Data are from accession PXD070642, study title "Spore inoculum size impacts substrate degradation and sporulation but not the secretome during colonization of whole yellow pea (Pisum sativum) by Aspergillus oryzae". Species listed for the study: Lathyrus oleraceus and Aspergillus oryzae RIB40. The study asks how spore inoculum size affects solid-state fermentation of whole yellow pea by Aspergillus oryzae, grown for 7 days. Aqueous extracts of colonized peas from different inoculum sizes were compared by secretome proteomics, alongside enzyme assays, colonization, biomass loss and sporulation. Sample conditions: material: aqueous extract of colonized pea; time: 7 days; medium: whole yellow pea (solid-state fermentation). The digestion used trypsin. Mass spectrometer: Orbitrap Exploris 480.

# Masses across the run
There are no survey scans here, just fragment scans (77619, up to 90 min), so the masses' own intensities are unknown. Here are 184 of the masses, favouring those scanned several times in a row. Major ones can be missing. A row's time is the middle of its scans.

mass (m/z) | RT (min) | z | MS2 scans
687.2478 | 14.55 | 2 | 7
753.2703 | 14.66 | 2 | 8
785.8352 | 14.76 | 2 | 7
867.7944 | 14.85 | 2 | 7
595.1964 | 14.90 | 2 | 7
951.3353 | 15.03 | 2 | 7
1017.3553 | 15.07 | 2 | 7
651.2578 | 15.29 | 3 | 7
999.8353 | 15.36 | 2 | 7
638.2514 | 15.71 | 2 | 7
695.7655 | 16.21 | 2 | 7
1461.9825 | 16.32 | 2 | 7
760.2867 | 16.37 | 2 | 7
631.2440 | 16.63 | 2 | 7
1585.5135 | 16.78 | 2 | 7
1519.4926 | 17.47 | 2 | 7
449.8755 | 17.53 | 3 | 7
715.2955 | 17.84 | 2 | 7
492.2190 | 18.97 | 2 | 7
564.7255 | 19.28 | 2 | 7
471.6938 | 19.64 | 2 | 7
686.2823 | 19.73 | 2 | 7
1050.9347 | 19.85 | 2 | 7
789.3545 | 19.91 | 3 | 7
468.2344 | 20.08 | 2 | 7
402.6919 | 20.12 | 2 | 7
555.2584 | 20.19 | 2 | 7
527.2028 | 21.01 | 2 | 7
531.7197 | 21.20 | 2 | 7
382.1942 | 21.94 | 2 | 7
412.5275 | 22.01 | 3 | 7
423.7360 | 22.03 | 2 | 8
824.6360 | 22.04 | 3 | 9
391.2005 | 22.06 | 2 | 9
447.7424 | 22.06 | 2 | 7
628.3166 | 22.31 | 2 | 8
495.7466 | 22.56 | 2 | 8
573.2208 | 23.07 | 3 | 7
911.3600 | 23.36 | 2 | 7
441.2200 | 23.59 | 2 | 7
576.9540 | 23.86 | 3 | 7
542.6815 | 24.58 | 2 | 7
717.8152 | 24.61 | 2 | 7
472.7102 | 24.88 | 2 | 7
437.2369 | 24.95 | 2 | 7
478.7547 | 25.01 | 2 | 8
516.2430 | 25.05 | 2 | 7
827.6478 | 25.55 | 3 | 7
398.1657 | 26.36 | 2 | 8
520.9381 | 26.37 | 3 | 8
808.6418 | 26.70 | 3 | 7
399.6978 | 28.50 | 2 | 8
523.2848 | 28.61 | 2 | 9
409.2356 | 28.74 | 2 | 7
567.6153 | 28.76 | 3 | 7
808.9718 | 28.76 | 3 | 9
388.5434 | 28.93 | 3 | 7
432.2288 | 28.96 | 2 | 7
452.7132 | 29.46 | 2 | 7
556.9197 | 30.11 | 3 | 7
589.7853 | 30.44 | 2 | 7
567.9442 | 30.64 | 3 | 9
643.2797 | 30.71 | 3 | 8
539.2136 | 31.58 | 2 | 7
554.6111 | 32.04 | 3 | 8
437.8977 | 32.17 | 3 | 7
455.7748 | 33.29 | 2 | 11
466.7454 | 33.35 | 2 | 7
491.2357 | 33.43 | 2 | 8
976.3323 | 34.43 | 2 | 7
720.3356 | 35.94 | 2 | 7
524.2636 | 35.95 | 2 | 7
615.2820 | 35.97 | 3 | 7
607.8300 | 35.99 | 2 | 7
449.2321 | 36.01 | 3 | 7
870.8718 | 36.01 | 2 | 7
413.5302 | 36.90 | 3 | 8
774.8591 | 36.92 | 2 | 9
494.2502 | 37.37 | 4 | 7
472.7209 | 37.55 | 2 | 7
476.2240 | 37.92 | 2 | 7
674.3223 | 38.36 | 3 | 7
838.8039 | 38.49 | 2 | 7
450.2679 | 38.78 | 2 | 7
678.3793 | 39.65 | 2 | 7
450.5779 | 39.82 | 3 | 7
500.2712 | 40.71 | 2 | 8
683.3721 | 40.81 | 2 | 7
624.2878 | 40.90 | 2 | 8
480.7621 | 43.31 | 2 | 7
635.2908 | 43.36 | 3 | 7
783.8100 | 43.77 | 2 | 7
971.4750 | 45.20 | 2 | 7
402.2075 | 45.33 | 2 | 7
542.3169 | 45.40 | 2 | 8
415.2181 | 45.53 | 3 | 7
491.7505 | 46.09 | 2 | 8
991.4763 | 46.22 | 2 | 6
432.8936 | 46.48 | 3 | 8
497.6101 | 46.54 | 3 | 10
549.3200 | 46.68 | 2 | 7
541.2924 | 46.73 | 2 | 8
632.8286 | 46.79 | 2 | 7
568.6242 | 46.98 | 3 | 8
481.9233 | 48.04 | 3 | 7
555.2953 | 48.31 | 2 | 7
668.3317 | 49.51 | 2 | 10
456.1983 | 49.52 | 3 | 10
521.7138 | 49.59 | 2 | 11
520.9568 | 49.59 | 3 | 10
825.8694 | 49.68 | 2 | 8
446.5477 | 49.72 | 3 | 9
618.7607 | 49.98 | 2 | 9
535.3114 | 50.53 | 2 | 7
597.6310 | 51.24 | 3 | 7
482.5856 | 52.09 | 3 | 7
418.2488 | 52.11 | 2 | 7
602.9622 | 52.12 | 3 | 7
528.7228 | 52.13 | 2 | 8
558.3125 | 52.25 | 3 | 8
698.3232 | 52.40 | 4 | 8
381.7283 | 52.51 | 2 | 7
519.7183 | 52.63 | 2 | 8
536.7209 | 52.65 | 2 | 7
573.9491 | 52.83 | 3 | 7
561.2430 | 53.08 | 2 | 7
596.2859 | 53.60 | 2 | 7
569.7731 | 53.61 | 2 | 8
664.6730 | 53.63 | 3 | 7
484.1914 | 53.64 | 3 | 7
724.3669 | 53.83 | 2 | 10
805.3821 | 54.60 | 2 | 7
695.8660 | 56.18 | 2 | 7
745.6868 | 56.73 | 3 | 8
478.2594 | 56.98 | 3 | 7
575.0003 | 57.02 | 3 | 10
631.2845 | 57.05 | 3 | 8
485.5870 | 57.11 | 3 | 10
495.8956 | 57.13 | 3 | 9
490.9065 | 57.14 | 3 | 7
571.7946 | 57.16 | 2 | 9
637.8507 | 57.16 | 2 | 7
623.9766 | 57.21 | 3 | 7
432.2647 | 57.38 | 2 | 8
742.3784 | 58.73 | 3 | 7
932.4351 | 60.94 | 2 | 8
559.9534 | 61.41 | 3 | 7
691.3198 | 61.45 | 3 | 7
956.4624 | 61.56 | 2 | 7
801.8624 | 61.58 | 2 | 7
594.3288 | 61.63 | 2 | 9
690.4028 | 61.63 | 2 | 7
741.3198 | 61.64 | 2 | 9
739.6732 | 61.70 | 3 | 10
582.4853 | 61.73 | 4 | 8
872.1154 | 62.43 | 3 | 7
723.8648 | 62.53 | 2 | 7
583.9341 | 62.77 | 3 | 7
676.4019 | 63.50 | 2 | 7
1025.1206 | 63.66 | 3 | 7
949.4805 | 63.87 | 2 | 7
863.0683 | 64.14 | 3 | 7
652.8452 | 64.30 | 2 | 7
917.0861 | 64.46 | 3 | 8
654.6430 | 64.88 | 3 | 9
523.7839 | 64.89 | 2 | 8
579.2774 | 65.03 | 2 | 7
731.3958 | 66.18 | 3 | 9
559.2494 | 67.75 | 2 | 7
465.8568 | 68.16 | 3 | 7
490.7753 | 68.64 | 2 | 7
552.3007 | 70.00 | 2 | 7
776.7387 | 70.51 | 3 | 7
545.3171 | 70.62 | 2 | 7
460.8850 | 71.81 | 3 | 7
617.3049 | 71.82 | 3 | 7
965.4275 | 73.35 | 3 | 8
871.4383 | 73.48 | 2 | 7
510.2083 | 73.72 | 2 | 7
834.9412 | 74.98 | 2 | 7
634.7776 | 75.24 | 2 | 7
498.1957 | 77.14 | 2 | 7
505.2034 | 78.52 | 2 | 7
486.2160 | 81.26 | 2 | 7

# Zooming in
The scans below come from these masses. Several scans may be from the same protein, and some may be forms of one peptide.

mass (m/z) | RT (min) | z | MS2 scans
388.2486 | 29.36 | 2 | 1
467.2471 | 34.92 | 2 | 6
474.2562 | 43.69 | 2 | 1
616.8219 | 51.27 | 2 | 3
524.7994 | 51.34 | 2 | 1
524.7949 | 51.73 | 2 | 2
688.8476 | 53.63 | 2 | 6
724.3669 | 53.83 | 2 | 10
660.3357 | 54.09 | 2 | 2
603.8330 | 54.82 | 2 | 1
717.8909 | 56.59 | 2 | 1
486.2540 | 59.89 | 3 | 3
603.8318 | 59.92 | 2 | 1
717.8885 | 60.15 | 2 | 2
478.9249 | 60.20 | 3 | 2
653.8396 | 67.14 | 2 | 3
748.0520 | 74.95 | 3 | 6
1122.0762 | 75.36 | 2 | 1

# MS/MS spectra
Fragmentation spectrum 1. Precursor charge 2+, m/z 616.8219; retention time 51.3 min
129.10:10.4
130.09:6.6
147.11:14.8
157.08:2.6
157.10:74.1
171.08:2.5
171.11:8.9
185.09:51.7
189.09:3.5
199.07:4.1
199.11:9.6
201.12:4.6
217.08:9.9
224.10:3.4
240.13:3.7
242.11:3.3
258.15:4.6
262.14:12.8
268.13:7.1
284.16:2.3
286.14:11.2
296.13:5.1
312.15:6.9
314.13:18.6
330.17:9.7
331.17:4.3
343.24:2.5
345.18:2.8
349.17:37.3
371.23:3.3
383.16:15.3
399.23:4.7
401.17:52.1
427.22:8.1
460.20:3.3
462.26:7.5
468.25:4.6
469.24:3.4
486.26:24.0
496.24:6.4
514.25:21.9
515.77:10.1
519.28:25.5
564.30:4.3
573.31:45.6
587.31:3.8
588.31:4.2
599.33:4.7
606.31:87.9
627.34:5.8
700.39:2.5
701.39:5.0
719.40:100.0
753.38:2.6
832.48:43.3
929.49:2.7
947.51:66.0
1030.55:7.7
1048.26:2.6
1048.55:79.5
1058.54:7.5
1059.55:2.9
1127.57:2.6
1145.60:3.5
Ion assignments: y1 = 147.11; y2 = 262.14; y3 = 349.17; y4 = 462.26; y5 = 519.28; y6 = 606.31; y7 = 719.40; y8 = 832.48; y9 = 947.51; y10 = 1048.55; y11 = 1145.60; y11^2 = 573.31; b2 = 185.09; b3 = 286.14; b4 = 401.17; b5 = 514.25; b6 = 627.34; y1-18 = 129.10; y1-17 = 130.09; y3-18 = 331.17; y6-18 = 588.31; y7-18 = 701.39; y9-18 = 929.49; y10-18 = 1030.55; y10-18^2 = 515.77; y11-18^2 = 564.30; b3-18 = 268.13; b4-18 = 383.16; b5-18 = 496.24; b8-18 = 753.38; a2 = 157.10; a3 = 258.15; a5 = 486.26; int GI = 171.11; int TD-28 = 189.09; int TD-18 = 199.07; int PT = 199.11; int IS = 201.12; int TD = 217.08; int PTD-18 = 296.13; int TDI-18 = 312.15; int PTD = 314.13; int TDI = 330.17; int SGIS = 345.18; int IISG = 371.23; int PTDI = 427.22
Rank 1: SPTDIISGISDK
Confidence in the match: very high, 99%
Protein: Cell wall mannoprotein 1 (AO090011000119, Q2U193)

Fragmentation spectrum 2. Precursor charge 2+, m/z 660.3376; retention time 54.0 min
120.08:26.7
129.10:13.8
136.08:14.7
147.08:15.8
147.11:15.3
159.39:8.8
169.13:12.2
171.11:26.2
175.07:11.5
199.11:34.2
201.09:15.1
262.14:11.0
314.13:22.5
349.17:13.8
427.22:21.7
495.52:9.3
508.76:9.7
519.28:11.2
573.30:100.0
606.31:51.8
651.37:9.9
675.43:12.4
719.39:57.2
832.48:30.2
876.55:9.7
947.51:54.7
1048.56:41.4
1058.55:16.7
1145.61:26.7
Compared with scan 1, the neutral mass is about 87.03 Da heavier. Shared peaks include scan 1's y5, y6, y7, y8, y9, y10, y11 and y11^2.
Ion assignments: y1 = 147.11; y2 = 262.14; y3 = 349.17; y5 = 519.28; y6 = 606.31; y7 = 719.39; y8 = 832.48; y9 = 947.51; y10 = 1048.56; y11 = 1145.61; y11^2 = 573.30; b2 = 175.07; b11 = 1058.55; y1-18 = 129.10; a2 = 147.08; int GI = 171.11; int PT = 199.11; int PTD = 314.13; int PTDI = 427.22
Rank 1: SSPTDIISGISDK
Confidence in the match: very high, 99%
Protein: Cell wall mannoprotein 1 (AO090011000119, Q2U193)

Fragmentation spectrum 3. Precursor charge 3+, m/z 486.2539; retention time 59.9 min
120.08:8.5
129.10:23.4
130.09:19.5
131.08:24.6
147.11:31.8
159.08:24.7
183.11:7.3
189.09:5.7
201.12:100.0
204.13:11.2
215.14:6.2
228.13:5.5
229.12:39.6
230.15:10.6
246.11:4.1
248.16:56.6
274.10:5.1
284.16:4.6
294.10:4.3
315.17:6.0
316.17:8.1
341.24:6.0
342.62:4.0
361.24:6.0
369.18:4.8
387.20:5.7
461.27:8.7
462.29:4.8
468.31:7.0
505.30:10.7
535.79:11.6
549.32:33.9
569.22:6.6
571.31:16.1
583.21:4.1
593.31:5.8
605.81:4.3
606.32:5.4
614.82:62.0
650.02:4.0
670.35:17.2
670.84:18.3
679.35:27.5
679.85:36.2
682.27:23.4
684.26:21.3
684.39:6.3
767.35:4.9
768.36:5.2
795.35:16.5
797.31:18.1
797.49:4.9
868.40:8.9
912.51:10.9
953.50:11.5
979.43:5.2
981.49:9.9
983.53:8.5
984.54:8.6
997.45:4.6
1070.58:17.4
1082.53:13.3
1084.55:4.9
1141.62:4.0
Ion assignments: y1 = 147.11; y2 = 248.16; y3 = 361.24; y4 = 462.29; y5 = 549.32; y8 = 912.51; y9 = 983.53; y10 = 1070.58; y10^2 = 535.79; y11 = 1141.62; y11^2 = 571.31; y12^2 = 614.82; y13^2 = 679.35; b2 = 229.12; b7 = 682.27; b8 = 795.35; y1-18 = 129.10; y1-17 = 130.09; y2-18 = 230.15; y12-18^2 = 605.81; y12-17^2 = 606.32; y13-18^2 = 670.35; y13-17^2 = 670.84; b4-18 = 369.18; a2 = 201.12; a8 = 767.35; int SA-28 = 131.08; int SA = 159.08; int ST = 189.09; int TI = 215.14; int SAS = 246.11; y13^2+i = 679.85; y9+i = 984.54
Rank 1: VESASADLISTITK with a sodium ion in place of a proton (+21.982 Da) (unlocalised)
Confidence in the match: high, 90%
Protein: Cell wall mannoprotein 1 (AO090011000119, Q2U193)

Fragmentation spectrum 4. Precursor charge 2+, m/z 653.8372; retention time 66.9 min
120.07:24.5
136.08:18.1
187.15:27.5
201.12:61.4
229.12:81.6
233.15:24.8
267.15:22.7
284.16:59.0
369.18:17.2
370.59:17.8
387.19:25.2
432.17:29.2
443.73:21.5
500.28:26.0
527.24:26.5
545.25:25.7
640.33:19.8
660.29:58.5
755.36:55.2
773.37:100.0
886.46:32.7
Ion assignments: y1 = 120.07; y2 = 233.15; b2 = 229.12; b4 = 387.19; b6 = 545.25; b7 = 660.29; b8 = 773.37; b9 = 886.46; b4-18 = 369.18; b6-18 = 527.24; b8-18 = 755.36; a2 = 201.12
Rank 1: VESASADLISTIT
Confidence in the match: very high, 99%
Protein: Cell wall mannoprotein 1 (AO090011000119, Q2U193)

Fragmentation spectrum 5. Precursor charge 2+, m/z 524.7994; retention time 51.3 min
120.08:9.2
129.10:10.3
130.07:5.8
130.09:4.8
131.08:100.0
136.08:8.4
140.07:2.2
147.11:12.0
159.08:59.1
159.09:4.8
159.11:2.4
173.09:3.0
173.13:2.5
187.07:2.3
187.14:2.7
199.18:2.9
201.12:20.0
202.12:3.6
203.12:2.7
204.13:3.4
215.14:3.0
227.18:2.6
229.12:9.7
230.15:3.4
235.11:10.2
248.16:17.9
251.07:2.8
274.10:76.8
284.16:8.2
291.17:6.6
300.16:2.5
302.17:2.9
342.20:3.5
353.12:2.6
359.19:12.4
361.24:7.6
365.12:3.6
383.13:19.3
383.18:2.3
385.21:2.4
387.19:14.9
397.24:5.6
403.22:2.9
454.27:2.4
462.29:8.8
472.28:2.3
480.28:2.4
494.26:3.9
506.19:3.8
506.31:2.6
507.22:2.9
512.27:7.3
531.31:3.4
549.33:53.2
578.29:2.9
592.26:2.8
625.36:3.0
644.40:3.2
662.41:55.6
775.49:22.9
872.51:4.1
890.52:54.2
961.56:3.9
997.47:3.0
Against scan 3, this peptide measures about 408.16 Da lighter. Shared peaks include scan 3's y1, y2, y3, y4 and y5. Shifted by that mass: that scan's b8 to 387.19 (b4 here), y10 to 662.41 (y6 here).
Ion assignments: y1 = 147.11; y2 = 248.16; y3 = 361.24; y4 = 462.29; y5 = 549.33; y6 = 662.41; y7 = 775.49; y8 = 890.52; y9 = 961.56; b2 = 159.08; b3 = 274.10; b4 = 387.19; y1-18 = 129.10; y1-17 = 130.09; y2-18 = 230.15; y5-18 = 531.31; y6-18 = 644.40; y8-18 = 872.51; y9-18^2 = 472.28; a2 = 131.08; a4 = 359.19; int IS-28 = 173.13; int AD = 187.07; int TI-28 = 187.14; int LI-28 = 199.18; int IS = 201.12; int TI = 215.14; int LI = 227.18; int DL = 229.12; int IST-18 = 284.16; int ADL = 300.16; int IST = 302.17; int DLI = 342.20; int STIT = 403.22
Rank 1: SADLISTITK
Confidence in the match: very high, 99%
Protein: Cell wall mannoprotein 1 (AO090011000119, Q2U193)

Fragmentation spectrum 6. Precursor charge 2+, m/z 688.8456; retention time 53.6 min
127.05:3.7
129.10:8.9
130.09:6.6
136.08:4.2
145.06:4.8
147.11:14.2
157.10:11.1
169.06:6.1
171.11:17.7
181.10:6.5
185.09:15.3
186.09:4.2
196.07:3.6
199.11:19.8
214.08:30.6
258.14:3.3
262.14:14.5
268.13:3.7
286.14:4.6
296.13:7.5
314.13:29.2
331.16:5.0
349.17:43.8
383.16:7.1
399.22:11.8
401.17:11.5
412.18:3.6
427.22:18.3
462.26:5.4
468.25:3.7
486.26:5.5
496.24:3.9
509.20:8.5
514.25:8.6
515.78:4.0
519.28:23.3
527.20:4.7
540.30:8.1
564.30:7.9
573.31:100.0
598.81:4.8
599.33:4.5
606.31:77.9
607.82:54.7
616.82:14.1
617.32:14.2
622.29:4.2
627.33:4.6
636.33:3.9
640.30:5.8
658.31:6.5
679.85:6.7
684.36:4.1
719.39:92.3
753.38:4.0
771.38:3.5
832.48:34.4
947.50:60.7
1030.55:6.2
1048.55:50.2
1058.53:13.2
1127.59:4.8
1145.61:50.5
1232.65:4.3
Against scan 2, this peptide measures about 57.02 Da heavier. Recurring here: that scan's y5, y6, y7, y8, y9, y10, y11 and y11^2.
Ion assignments: y1 = 147.11; y2 = 262.14; y3 = 349.17; y4 = 462.26; y5 = 519.28; y6 = 606.31; y7 = 719.39; y8 = 832.48; y9 = 947.50; y10 = 1048.55; y11 = 1145.61; y11^2 = 573.31; y12 = 1232.65; y12^2 = 616.82; b2 = 145.06; b7 = 658.31; y1-18 = 129.10; y1-17 = 130.09; y3-18 = 331.16; y10-18 = 1030.55; y10-18^2 = 515.78; y11-18 = 1127.59; y11-18^2 = 564.30; y12-18^2 = 607.82; b2-18 = 127.05; b3-18 = 214.08; b5-18 = 412.18; b7-18 = 640.30; b8-18 = 753.38; parent-18^2 = 679.85; int SP-28 = 157.10; int GI = 171.11; int PT-18 = 181.10; int SP = 185.09; int PT = 199.11; int ISG = 258.14; int SPT-18 = 268.13; int SPT = 286.14; int PTD-18 = 296.13; int PTD = 314.13; int SPTD = 401.17; int PTDI = 427.22; int PTDII = 540.30; int PTDIIS = 627.33; y12^2+i = 617.32
Rank 1: GSSPTDIISGISDK
Confidence in the match: very high, 99%
Protein: Cell wall mannoprotein 1 (AO090011000119, Q2U193)

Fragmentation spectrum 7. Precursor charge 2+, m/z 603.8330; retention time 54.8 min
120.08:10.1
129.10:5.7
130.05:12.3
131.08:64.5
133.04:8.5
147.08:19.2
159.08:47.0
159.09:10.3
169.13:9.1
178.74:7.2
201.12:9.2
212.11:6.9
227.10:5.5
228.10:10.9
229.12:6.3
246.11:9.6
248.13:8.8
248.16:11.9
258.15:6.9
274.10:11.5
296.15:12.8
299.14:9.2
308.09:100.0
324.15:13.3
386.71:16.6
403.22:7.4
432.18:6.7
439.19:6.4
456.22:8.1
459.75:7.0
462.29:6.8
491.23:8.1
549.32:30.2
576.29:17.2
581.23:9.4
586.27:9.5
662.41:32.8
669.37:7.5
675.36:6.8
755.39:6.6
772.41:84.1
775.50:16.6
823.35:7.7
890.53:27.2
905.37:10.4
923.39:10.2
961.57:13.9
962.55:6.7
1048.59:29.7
Against scan 5, this peptide measures about 158.07 Da heavier. Recurring here: that scan's b2, y2, y4, y5, y6, y7, y8 and y9. Moved by the same mass: that scan's b3 to 432.18 (b5 here).
Ion assignments: y2 = 248.16; y4 = 462.29; y5 = 549.32; y6 = 662.41; y7 = 775.50; y8 = 890.53; y9 = 961.57; y10 = 1048.59; b2 = 159.08; b3 = 246.11; b5 = 432.18; b3-18 = 228.10; b4-18 = 299.14; a2 = 131.08; int SAD = 274.10
Rank 1: SASADLISTITK
Confidence in the match: very high, 99%
Protein: Cell wall mannoprotein 1 (AO090011000119, Q2U193)

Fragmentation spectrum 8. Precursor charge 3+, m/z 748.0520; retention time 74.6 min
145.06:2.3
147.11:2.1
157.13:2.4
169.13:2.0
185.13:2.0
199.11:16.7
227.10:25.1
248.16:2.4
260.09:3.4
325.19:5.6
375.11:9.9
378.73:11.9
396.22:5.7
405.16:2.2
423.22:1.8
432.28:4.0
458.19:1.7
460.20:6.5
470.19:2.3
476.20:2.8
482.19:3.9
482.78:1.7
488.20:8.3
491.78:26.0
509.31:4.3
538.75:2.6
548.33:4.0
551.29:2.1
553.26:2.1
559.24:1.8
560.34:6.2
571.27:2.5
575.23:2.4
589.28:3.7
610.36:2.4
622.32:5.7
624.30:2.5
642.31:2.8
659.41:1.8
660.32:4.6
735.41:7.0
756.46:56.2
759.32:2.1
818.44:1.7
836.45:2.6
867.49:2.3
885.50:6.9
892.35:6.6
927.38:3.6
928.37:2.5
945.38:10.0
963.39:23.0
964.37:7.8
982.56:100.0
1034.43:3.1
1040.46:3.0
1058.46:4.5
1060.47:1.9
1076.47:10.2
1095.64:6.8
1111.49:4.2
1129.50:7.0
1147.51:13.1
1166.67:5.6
Ion assignments: y1 = 147.11; y2 = 248.16; y4 = 432.28; y5 = 560.34; y6 = 659.41; y7 = 756.46; y7^2 = 378.73; y8 = 885.50; y9 = 982.56; y9^2 = 491.78; y10 = 1095.64; y10^2 = 548.33; y11 = 1166.67; b2 = 145.06; b3 = 260.09; b4 = 375.11; b5 = 488.20; b6 = 575.23; b9 = 892.35; b10 = 963.39; b11 = 1076.47; b12 = 1147.51; y8-18 = 867.49; y9-18^2 = 482.78; b5-18 = 470.19; b8-18 = 759.32; b10-18 = 945.38; b11-18 = 1058.46; b12-18 = 1129.50; a5 = 460.20; int AL-28 = 157.13; int AL = 185.13; int PE-28 = 199.11; int PE = 227.10; int PVQ = 325.19; int PVQA = 396.22; int STTD = 405.16; int PEPV = 423.22; int PVQAL = 509.31; int PEPVQ = 551.29; int PVQALT = 610.36; int PEPVQA = 622.32
Rank 1: SGDDISTTDALALPEPVQALTK
Confidence in the match: very high, 99%
Protein: Cell wall mannoprotein 1 (AO090011000119, Q2U193)

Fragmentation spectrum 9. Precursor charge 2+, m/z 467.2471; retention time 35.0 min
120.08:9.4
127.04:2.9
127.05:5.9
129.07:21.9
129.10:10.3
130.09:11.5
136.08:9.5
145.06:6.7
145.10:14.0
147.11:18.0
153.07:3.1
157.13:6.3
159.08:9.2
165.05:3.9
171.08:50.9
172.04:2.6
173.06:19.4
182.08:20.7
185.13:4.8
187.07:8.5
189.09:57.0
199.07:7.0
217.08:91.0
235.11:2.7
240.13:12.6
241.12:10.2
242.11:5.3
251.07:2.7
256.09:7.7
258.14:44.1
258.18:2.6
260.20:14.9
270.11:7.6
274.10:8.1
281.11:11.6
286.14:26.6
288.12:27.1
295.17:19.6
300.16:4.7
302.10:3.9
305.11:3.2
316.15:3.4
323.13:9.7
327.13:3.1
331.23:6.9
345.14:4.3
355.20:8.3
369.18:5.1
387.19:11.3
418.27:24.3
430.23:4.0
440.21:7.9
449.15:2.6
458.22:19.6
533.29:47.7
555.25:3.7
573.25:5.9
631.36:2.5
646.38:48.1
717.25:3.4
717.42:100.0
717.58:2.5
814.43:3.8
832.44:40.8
Ion assignments: y1 = 147.11; y2 = 260.20; y3 = 331.23; y4 = 418.27; y5 = 533.29; y6 = 646.38; y7 = 717.42; y8 = 832.44; b2 = 217.08; b3 = 288.12; y1-18 = 129.10; y1-17 = 130.09; y5-18^2 = 258.14; y8-18 = 814.43; b2-18 = 199.07; b3-18 = 270.11; a2 = 189.09; int AL-28 = 157.13; int SA = 159.08; int AL = 185.13; int DA = 187.07; int DSA-18 = 256.09; int DSA = 274.10; int DAL = 300.16; int LDS = 316.15; int ALDS = 387.19
Rank 1: TDALDSAIK
Confidence in the match: very high, 99%
Protein: Cell wall mannoprotein 1 (AO090011000119, Q2U193)

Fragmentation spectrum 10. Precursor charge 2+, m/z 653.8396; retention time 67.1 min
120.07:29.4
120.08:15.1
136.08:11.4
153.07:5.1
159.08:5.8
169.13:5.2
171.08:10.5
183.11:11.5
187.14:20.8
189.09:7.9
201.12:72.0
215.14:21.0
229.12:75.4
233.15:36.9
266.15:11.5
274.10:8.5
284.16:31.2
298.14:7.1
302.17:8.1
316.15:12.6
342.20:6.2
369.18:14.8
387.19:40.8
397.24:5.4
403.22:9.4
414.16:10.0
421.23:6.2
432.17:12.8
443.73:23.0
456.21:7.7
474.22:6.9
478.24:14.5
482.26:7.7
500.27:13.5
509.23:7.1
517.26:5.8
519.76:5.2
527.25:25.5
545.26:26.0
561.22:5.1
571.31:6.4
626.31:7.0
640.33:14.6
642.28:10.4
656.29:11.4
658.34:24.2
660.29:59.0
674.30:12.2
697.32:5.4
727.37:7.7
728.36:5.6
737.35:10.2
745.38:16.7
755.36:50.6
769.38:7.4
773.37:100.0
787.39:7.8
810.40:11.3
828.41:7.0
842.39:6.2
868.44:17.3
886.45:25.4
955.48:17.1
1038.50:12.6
Same precursor as scan 4 and at about the same time. Shared peaks include that scan's b2, b4, b6, b7, b8, b9, y1 and y2.
Ion assignments: y1 = 120.07; y2 = 233.15; y4 = 421.23; b2 = 229.12; b3 = 316.15; b4 = 387.19; b5 = 474.22; b6 = 545.26; b7 = 660.29; b8 = 773.37; b9 = 886.45; y2-18 = 215.14; y4-18 = 403.22; b3-18 = 298.14; b4-18 = 369.18; b5-18 = 456.21; b6-18 = 527.25; b8-18 = 755.36; b9-18 = 868.44; b10-18 = 955.48; a2 = 201.12; a6 = 517.26; a8 = 745.38; int SA = 159.08; int ST-18 = 171.08; int ST = 189.09; int SAD = 274.10; int IST-18 = 284.16; int IST = 302.17; int DLI = 342.20
Rank 1: VESASADLISTIT
Confidence in the match: very high, 99%
Protein: Cell wall mannoprotein 1 (AO090011000119, Q2U193)

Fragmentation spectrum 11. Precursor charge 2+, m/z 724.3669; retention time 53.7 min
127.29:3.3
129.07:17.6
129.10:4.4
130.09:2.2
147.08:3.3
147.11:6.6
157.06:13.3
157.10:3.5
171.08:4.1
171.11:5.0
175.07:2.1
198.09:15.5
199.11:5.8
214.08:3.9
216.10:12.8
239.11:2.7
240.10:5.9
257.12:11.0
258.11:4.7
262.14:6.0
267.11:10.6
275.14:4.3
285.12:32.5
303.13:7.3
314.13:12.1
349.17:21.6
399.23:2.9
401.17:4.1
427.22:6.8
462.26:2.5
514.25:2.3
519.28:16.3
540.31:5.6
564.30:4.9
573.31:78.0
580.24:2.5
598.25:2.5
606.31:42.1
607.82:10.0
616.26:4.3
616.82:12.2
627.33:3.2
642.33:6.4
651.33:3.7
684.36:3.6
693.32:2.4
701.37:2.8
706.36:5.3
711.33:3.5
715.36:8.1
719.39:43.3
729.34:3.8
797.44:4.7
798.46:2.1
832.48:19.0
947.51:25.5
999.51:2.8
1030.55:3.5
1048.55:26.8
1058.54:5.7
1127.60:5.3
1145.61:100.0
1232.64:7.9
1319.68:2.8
Relative to scan 6, the neutral mass is about 71.04 Da heavier. Recurring here: scan 6's y7, y8, y9, y10, y11, y11^2, y12 and y12^2. Shifted by that mass: that scan's b2 to 216.10 (b3 here), b7 to 729.34 (b8 here).
Ion assignments: y1 = 147.11; y2 = 262.14; y3 = 349.17; y4 = 462.26; y5 = 519.28; y6 = 606.31; y7 = 719.39; y8 = 832.48; y9 = 947.51; y10 = 1048.55; y11 = 1145.61; y11^2 = 573.31; y12 = 1232.64; y12^2 = 616.82; y13 = 1319.68; b2 = 129.07; b3 = 216.10; b4 = 303.13; b7 = 616.26; b8 = 729.34; y1-18 = 129.10; y1-17 = 130.09; y10-18 = 1030.55; y11-18 = 1127.60; y11-18^2 = 564.30; y12-18^2 = 607.82; y13-18^2 = 651.33; b3-18 = 198.09; b4-18 = 285.12; b7-18 = 598.25; b8-18 = 711.33; a4 = 275.14; parent-18^2 = 715.36; int SS-28 = 147.08; int SS-18 = 157.06; int GI = 171.11; int SS = 175.07; int PT = 199.11; int PTD = 314.13; int SPTD = 401.17; int PTDI = 427.22; int PTDIIS = 627.33
Rank 1: AGSSPTDIISGISDK
Confidence in the match: very high, 99%
Protein: Cell wall mannoprotein 1 (AO090011000119, Q2U193)

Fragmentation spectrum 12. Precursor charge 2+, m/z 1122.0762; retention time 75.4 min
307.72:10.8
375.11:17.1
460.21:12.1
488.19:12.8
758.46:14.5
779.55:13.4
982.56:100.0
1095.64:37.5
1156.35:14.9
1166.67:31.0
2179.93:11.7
Ion assignments: y9 = 982.56; y10 = 1095.64; y11 = 1166.67; b4 = 375.11; b5 = 488.19; a5 = 460.21
Rank 1: SGDDISTTDALALPEPVQALTK with an M+1 precursor
Confidence in the match: low, 60%
Runners-up: another sequence or form (low, 40%)
Protein: Cell wall mannoprotein 1 (AO090011000119, Q2U193), if the peptide is right

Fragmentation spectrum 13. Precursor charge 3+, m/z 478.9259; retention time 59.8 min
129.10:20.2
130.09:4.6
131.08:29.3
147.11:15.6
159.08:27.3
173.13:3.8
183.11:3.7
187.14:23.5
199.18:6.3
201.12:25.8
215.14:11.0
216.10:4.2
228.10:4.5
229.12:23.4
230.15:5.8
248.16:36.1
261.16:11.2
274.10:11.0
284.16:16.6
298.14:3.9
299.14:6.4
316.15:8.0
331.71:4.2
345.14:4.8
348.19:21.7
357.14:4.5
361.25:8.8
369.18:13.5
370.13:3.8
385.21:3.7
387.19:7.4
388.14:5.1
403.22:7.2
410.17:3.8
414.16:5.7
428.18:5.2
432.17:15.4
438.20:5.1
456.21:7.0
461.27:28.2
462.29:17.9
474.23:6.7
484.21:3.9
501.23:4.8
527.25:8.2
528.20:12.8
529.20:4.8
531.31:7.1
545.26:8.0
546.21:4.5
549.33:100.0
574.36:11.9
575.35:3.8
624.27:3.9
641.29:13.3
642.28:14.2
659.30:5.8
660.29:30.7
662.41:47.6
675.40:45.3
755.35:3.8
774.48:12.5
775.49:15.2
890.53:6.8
Compared with scan 3, this peptide measures about 21.98 Da lighter. The peaks in common include that scan's b2, y1, y2, y3, y4 and y5. Shifted by that mass: scan 3's b7 to 660.29, y8 to 890.53.
Ion assignments: y1 = 147.11; y2 = 248.16; y3 = 361.25; y4 = 462.29; y5 = 549.33; y6 = 662.41; y6^2 = 331.71; y7 = 775.49; y8 = 890.53; b2 = 229.12; b3 = 316.15; b4 = 387.19; b5 = 474.23; b6 = 545.26; b7 = 660.29; y1-18 = 129.10; y1-17 = 130.09; y2-18 = 230.15; y5-18 = 531.31; b3-18 = 298.14; b4-18 = 369.18; b5-18 = 456.21; b6-18 = 527.25; b7-18 = 642.28; b8-18 = 755.35; a2 = 201.12; int TI-28 = 187.14; int TI = 215.14; int ASAD = 345.14; int STIT = 403.22
Rank 1: VESASADLISTITK
Confidence in the match: very high, 99%
Protein: Cell wall mannoprotein 1 (AO090011000119, Q2U193)
Probably co-isolated: GTDGSQIVTILSNK (3+, m/z 478.26): b2 = 159.08; y2 = 261.16; b3 = 274.10; y3 = 348.19; y4 = 461.27; b6 = 546.21; y5 = 574.36; b7 = 659.30; y6 = 675.40

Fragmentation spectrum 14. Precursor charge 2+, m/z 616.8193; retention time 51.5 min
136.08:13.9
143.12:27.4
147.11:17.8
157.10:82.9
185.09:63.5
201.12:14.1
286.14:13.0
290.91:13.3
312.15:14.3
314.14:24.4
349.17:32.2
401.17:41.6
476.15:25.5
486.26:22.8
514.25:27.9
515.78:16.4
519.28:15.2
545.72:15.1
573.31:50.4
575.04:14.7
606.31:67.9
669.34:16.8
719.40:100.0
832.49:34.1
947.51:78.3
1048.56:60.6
The same precursor as scan 1 and at about the same time. The peaks in common include that scan's y3, y5, y6, y7, y8, y9, y10 and y11^2.
Ion assignments: y1 = 147.11; y3 = 349.17; y5 = 519.28; y6 = 606.31; y7 = 719.40; y8 = 832.49; y9 = 947.51; y10 = 1048.56; y11^2 = 573.31; b2 = 185.09; b3 = 286.14; b4 = 401.17; b5 = 514.25; y10-18^2 = 515.78; a2 = 157.10; a5 = 486.26; int IS = 201.12; int PTD = 314.14
Rank 1: SPTDIISGISDK
Confidence in the match: very high, 99%
Protein: Cell wall mannoprotein 1 (AO090011000119, Q2U193)

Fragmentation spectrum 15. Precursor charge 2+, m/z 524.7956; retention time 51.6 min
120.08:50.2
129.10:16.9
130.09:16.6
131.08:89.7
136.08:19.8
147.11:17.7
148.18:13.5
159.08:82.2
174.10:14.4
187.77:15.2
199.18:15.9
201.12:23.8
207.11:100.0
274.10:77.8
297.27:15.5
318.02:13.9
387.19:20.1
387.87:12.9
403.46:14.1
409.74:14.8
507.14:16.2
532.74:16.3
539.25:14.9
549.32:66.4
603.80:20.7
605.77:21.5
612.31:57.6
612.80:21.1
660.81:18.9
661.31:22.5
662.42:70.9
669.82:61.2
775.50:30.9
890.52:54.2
Same precursor as scan 5 and at about the same time. Recurring here: that scan's b2, b3, b4, y1, y5, y7 and y8.
Ion assignments: y1 = 147.11; y5 = 549.32; y7 = 775.50; y8 = 890.52; b2 = 159.08; b3 = 274.10; b4 = 387.19; y1-18 = 129.10; y1-17 = 130.09; a2 = 131.08; int IS = 201.12
Rank 1: SADLISTITK
Confidence in the match: very high, 99%
Protein: Cell wall mannoprotein 1 (AO090011000119, Q2U193)

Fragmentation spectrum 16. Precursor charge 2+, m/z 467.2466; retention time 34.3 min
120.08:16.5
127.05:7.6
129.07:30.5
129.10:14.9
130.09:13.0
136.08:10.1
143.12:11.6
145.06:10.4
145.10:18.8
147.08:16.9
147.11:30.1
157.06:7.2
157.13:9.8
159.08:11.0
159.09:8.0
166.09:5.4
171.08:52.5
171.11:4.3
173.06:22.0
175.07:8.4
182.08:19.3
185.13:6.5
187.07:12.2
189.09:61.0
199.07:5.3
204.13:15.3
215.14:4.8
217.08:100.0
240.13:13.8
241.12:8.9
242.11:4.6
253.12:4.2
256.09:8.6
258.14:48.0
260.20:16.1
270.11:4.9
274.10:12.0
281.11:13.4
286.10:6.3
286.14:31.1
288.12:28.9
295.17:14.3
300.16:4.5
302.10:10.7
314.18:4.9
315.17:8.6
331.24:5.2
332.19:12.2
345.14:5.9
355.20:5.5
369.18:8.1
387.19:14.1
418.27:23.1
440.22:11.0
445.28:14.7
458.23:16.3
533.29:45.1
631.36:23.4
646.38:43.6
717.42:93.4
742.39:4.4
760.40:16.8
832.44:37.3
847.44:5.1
Same precursor as scan 9. Shared peaks include that scan's y1, y2, y3, y4, y5, y6, y7 and y8.
Ion assignments: y1 = 147.11; y2 = 260.20; y3 = 331.24; y4 = 418.27; y5 = 533.29; y6 = 646.38; y7 = 717.42; y8 = 832.44; b2 = 217.08; b3 = 288.12; y1-18 = 129.10; y1-17 = 130.09; y5-18^2 = 258.14; b2-18 = 199.07; b3-18 = 270.11; a2 = 189.09; int AL-28 = 157.13; int SA = 159.08; int AL = 185.13; int DA = 187.07; int DSA-18 = 256.09; int DSA = 274.10; int DAL = 300.16; int ALDS = 387.19
Rank 1: TDALDSAIK
Confidence in the match: very high, 99%
Protein: Cell wall mannoprotein 1 (AO090011000119, Q2U193)
Probably co-isolated: SSEWLQGK (2+, m/z 467.73): b2 = 175.07; y2 = 204.13; y3 = 332.19; y4 = 445.28; y5 = 631.36; y6 = 760.40; y7 = 847.44

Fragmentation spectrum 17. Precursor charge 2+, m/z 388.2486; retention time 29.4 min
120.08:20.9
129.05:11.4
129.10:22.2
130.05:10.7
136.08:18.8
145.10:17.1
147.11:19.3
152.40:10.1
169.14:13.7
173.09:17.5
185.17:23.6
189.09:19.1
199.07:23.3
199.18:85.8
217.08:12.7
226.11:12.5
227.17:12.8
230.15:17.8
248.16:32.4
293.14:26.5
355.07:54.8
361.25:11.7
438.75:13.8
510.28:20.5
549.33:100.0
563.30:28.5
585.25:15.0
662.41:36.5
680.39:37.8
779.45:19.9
Relative to scan 5, the neutral mass is about 273.10 Da lighter. The peaks in common include that scan's y1, y2, y3, y5 and y6.
Ion assignments: y1 = 147.11; y2 = 248.16; y3 = 361.25; y5 = 549.33; y6 = 662.41; b2 = 227.17; y1-18 = 129.10; y2-18 = 230.15; a2 = 199.18; int ST = 189.09
Rank 1: LISTITK
Confidence in the match: very high, 99%
Protein: Cell wall mannoprotein 1 (AO090011000119, Q2U193)

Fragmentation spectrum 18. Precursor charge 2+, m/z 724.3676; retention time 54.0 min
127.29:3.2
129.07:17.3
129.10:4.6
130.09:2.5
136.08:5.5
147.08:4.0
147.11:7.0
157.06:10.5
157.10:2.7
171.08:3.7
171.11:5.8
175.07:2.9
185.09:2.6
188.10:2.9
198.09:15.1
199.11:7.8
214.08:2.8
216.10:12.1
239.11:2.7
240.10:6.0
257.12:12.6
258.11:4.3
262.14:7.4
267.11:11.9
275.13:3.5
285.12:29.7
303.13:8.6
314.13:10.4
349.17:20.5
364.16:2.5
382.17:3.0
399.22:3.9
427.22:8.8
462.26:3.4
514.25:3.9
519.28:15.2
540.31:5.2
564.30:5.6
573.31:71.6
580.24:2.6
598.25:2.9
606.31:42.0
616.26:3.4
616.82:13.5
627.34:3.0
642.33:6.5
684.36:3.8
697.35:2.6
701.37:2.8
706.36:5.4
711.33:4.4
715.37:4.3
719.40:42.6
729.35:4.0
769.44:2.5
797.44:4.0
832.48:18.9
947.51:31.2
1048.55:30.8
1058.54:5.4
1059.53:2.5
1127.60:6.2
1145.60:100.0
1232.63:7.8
Same precursor as scan 11 and at about the same time. The peaks in common include scan 11's y7, y8, y9, y10, y11, y11^2, y12 and y12^2.
Ion assignments: y1 = 147.11; y2 = 262.14; y3 = 349.17; y4 = 462.26; y5 = 519.28; y6 = 606.31; y7 = 719.40; y8 = 832.48; y9 = 947.51; y10 = 1048.55; y11 = 1145.60; y11^2 = 573.31; y12 = 1232.63; y12^2 = 616.82; b2 = 129.07; b3 = 216.10; b4 = 303.13; b7 = 616.26; b8 = 729.35; y1-18 = 129.10; y1-17 = 130.09; y11-18 = 1127.60; y11-18^2 = 564.30; b3-18 = 198.09; b4-18 = 285.12; b5-18 = 382.17; b7-18 = 598.25; b8-18 = 711.33; a3 = 188.10; a4 = 275.13; int SS-28 = 147.08; int SS-18 = 157.06; int SP-28 = 157.10; int GI = 171.11; int SS = 175.07; int SP = 185.09; int PT = 199.11; int PTD = 314.13; int PTDI = 427.22; int PTDII = 540.31; int PTDIIS = 627.34
Rank 1: AGSSPTDIISGISDK
Confidence in the match: very high, 99%
Protein: Cell wall mannoprotein 1 (AO090011000119, Q2U193)

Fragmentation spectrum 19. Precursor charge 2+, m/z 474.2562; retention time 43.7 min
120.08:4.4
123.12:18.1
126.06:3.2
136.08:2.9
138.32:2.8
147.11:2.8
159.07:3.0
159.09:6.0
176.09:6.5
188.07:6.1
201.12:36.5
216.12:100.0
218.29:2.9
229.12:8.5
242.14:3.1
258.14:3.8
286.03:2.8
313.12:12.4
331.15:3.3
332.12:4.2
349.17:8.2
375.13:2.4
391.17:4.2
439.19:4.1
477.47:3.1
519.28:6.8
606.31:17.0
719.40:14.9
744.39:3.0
Against scan 14, the neutral mass is about 285.13 Da lighter. Recurring here: that scan's y1, y3, y5, y6 and y7. Shifted by that mass: scan 14's b5 to 229.12 (b2 here).
Ion assignments: y1 = 147.11; y3 = 349.17; y5 = 519.28; y6 = 606.31; y7 = 719.40; b2 = 229.12; a2 = 201.12; int ISG = 258.14
Rank 1: DIISGISDK
Confidence in the match: very high, 99%
Protein: Cell wall mannoprotein 1 (AO090011000119, Q2U193)

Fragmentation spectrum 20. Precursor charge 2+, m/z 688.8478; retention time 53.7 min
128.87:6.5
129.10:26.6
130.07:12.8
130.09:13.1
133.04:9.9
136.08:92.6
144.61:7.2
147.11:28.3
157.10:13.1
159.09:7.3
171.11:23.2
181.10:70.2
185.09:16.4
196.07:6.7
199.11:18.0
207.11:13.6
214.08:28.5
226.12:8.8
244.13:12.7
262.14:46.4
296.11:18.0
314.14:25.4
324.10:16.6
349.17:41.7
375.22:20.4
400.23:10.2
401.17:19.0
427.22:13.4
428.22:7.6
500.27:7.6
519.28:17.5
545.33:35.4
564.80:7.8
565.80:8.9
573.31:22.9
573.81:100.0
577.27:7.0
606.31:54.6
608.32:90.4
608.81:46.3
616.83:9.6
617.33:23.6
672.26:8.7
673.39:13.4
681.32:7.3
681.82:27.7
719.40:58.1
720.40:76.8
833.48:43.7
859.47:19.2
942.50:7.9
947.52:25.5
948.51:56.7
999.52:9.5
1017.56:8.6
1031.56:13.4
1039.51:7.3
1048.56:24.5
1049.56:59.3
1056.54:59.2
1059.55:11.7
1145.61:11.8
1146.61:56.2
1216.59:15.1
The same precursor as scan 6 and at about the same time. The peaks in common include scan 6's y5, y6, y7, y9, y10, y11, y11^2 and y12^2.
Ion assignments: y1 = 147.11; y2 = 262.14; y3 = 349.17; y5 = 519.28; y6 = 606.31; y7 = 719.40; y9 = 947.52; y10 = 1048.56; y11 = 1145.61; y11^2 = 573.31; y12^2 = 616.83; y1-18 = 129.10; y1-17 = 130.09; y2-18 = 244.13; y11-17^2 = 564.80; b3-18 = 214.08; int PTD = 314.14; int SPTD = 401.17; int PTDI = 427.22
Rank 1: GSSPTDIISGISDK
Confidence in the match: very high, 99%
Protein: Cell wall mannoprotein 1 (AO090011000119, Q2U193)

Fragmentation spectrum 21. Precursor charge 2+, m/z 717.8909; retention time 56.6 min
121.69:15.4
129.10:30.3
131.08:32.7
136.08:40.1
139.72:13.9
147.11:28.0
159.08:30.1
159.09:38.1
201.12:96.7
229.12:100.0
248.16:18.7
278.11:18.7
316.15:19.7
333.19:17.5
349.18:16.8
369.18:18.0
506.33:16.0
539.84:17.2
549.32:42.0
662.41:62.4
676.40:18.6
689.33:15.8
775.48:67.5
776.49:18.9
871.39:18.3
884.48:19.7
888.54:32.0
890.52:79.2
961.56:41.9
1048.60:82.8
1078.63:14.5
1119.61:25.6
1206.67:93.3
Same neutral mass as scan 13, at another charge, but 3 min earlier. Shared peaks include scan 13's b2, b3, y1, y2, y5, y6 and y8.
Ion assignments: y1 = 147.11; y2 = 248.16; y5 = 549.32; y6 = 662.41; y8 = 890.52; y9 = 961.56; y10 = 1048.60; y11 = 1119.61; y12 = 1206.67; b2 = 229.12; b3 = 316.15; y1-18 = 129.10; b4-18 = 369.18; a2 = 201.12; int SA-28 = 131.08; int SA = 159.08
Rank 1: VESASADLISTITK
Confidence in the match: very high, 99%
Protein: Cell wall mannoprotein 1 (AO090011000119, Q2U193)

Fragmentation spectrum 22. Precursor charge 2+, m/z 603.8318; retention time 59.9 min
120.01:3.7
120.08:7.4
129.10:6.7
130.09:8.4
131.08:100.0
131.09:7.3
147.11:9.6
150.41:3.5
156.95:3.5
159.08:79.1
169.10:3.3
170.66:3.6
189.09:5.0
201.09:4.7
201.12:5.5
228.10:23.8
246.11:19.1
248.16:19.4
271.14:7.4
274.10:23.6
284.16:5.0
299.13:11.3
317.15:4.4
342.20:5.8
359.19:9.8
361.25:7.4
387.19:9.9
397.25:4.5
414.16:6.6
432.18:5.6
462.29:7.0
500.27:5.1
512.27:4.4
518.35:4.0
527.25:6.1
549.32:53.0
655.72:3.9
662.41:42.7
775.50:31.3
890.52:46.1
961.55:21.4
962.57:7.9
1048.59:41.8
The same precursor as scan 7, but 5 min later. Shared peaks include that scan's y2, y4, y5, y6, y7, y8, y9 and y10.
Ion assignments: y1 = 147.11; y2 = 248.16; y3 = 361.25; y4 = 462.29; y5 = 549.32; y6 = 662.41; y7 = 775.50; y8 = 890.52; y9 = 961.55; y10 = 1048.59; b2 = 159.08; b3 = 246.11; b4 = 317.15; b5 = 432.18; y1-18 = 129.10; y1-17 = 130.09; b3-18 = 228.10; b4-18 = 299.13; b5-18 = 414.16; b6-18 = 527.25; a2 = 131.08; int ST = 189.09; int IS = 201.12; int SAD = 274.10; int DLI = 342.20; int SADL = 387.19
Rank 1: SASADLISTITK
Confidence in the match: very high, 99%
Protein: Cell wall mannoprotein 1 (AO090011000119, Q2U193)

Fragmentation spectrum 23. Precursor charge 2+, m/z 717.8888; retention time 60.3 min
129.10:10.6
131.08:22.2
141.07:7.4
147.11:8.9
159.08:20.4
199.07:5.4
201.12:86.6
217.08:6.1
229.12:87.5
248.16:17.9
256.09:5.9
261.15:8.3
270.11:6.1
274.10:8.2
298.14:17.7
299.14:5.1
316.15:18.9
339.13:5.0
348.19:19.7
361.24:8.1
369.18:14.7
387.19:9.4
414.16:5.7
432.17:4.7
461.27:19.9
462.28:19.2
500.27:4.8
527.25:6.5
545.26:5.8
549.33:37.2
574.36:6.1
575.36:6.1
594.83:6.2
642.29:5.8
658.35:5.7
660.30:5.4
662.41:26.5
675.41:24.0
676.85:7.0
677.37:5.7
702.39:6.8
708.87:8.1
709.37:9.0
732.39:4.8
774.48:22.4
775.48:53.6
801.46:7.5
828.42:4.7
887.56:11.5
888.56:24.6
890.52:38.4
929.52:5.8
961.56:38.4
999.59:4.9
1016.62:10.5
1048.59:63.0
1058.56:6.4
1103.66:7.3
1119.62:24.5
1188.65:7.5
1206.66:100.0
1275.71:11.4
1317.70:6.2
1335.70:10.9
The same precursor as scan 21, but 4 min later. Recurring here: scan 21's y2, y5, y6, y8, y9, y10, y11 and y12.
Ion assignments: y1 = 147.11; y2 = 248.16; y3 = 361.24; y5 = 549.33; y6 = 662.41; y7 = 775.48; y8 = 890.52; y9 = 961.56; y10 = 1048.59; y11 = 1119.62; y12 = 1206.66; y13 = 1335.70; b2 = 229.12; b3 = 316.15; b4 = 387.19; b6 = 545.26; y1-18 = 129.10; y12-18 = 1188.65; y12-18^2 = 594.83; y13-18 = 1317.70; b3-18 = 298.14; b4-18 = 369.18; b6-18 = 527.25; a2 = 201.12; parent-17^2 = 709.37; int ES-18 = 199.07; int ES = 217.08
Rank 1: VESASADLISTITK
Confidence in the match: very high, 99%
Protein: Cell wall mannoprotein 1 (AO090011000119, Q2U193)
Probably co-isolated: GTDGSQIVTILSNK (2+, m/z 716.89): b2 = 159.08; y2 = 261.15; b3 = 274.10; y3 = 348.19; y4 = 461.27; y5 = 574.36; y6 = 675.41; y7 = 774.48; y8 = 887.56

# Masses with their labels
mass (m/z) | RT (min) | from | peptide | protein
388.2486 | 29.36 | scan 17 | LISTITK | Cell wall mannoprotein 1 (Q2U193)
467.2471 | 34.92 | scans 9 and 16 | TDALDSAIK | Cell wall mannoprotein 1 (Q2U193)
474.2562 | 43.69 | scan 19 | DIISGISDK | Cell wall mannoprotein 1 (Q2U193)
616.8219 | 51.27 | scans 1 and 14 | SPTDIISGISDK | Cell wall mannoprotein 1 (Q2U193)
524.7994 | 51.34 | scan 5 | SADLISTITK | Cell wall mannoprotein 1 (Q2U193)
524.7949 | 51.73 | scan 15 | SADLISTITK | Cell wall mannoprotein 1 (Q2U193)
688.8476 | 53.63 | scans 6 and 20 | GSSPTDIISGISDK | Cell wall mannoprotein 1 (Q2U193)
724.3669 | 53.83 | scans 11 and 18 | AGSSPTDIISGISDK | Cell wall mannoprotein 1 (Q2U193)
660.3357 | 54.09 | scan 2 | SSPTDIISGISDK | Cell wall mannoprotein 1 (Q2U193)
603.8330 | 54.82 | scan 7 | SASADLISTITK | Cell wall mannoprotein 1 (Q2U193)
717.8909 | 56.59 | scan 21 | VESASADLISTITK | Cell wall mannoprotein 1 (Q2U193)
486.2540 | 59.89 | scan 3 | VESASADLISTITK, carrying a sodium ion in place of a proton (+21.982 Da) at an undetermined site | Cell wall mannoprotein 1 (Q2U193)
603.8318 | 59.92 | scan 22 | SASADLISTITK | Cell wall mannoprotein 1 (Q2U193)
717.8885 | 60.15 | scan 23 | VESASADLISTITK | Cell wall mannoprotein 1 (Q2U193)
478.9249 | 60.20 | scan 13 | VESASADLISTITK | Cell wall mannoprotein 1 (Q2U193)
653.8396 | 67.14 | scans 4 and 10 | VESASADLISTIT | Cell wall mannoprotein 1 (Q2U193)
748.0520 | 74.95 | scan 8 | SGDDISTTDALALPEPVQALTK | Cell wall mannoprotein 1 (Q2U193)
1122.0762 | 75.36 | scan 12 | SGDDISTTDALALPEPVQALTK with an M+1 precursor (uncertain) | Cell wall mannoprotein 1 (Q2U193), if the peptide is right

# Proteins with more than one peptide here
- Scans 1, 2, 3, 4, 5, 6, 7, 8, 9, 10, 11, 13, 14, 15, 16, 17, 18, 19, 20, 21, 22 and 23: 12 peptides of Cell wall mannoprotein 1 (AO090011000119, Q2U193). These scans cover residues 24-47, 57-70 and 77-98 of its 273 residues. Scan 12 may belong here too.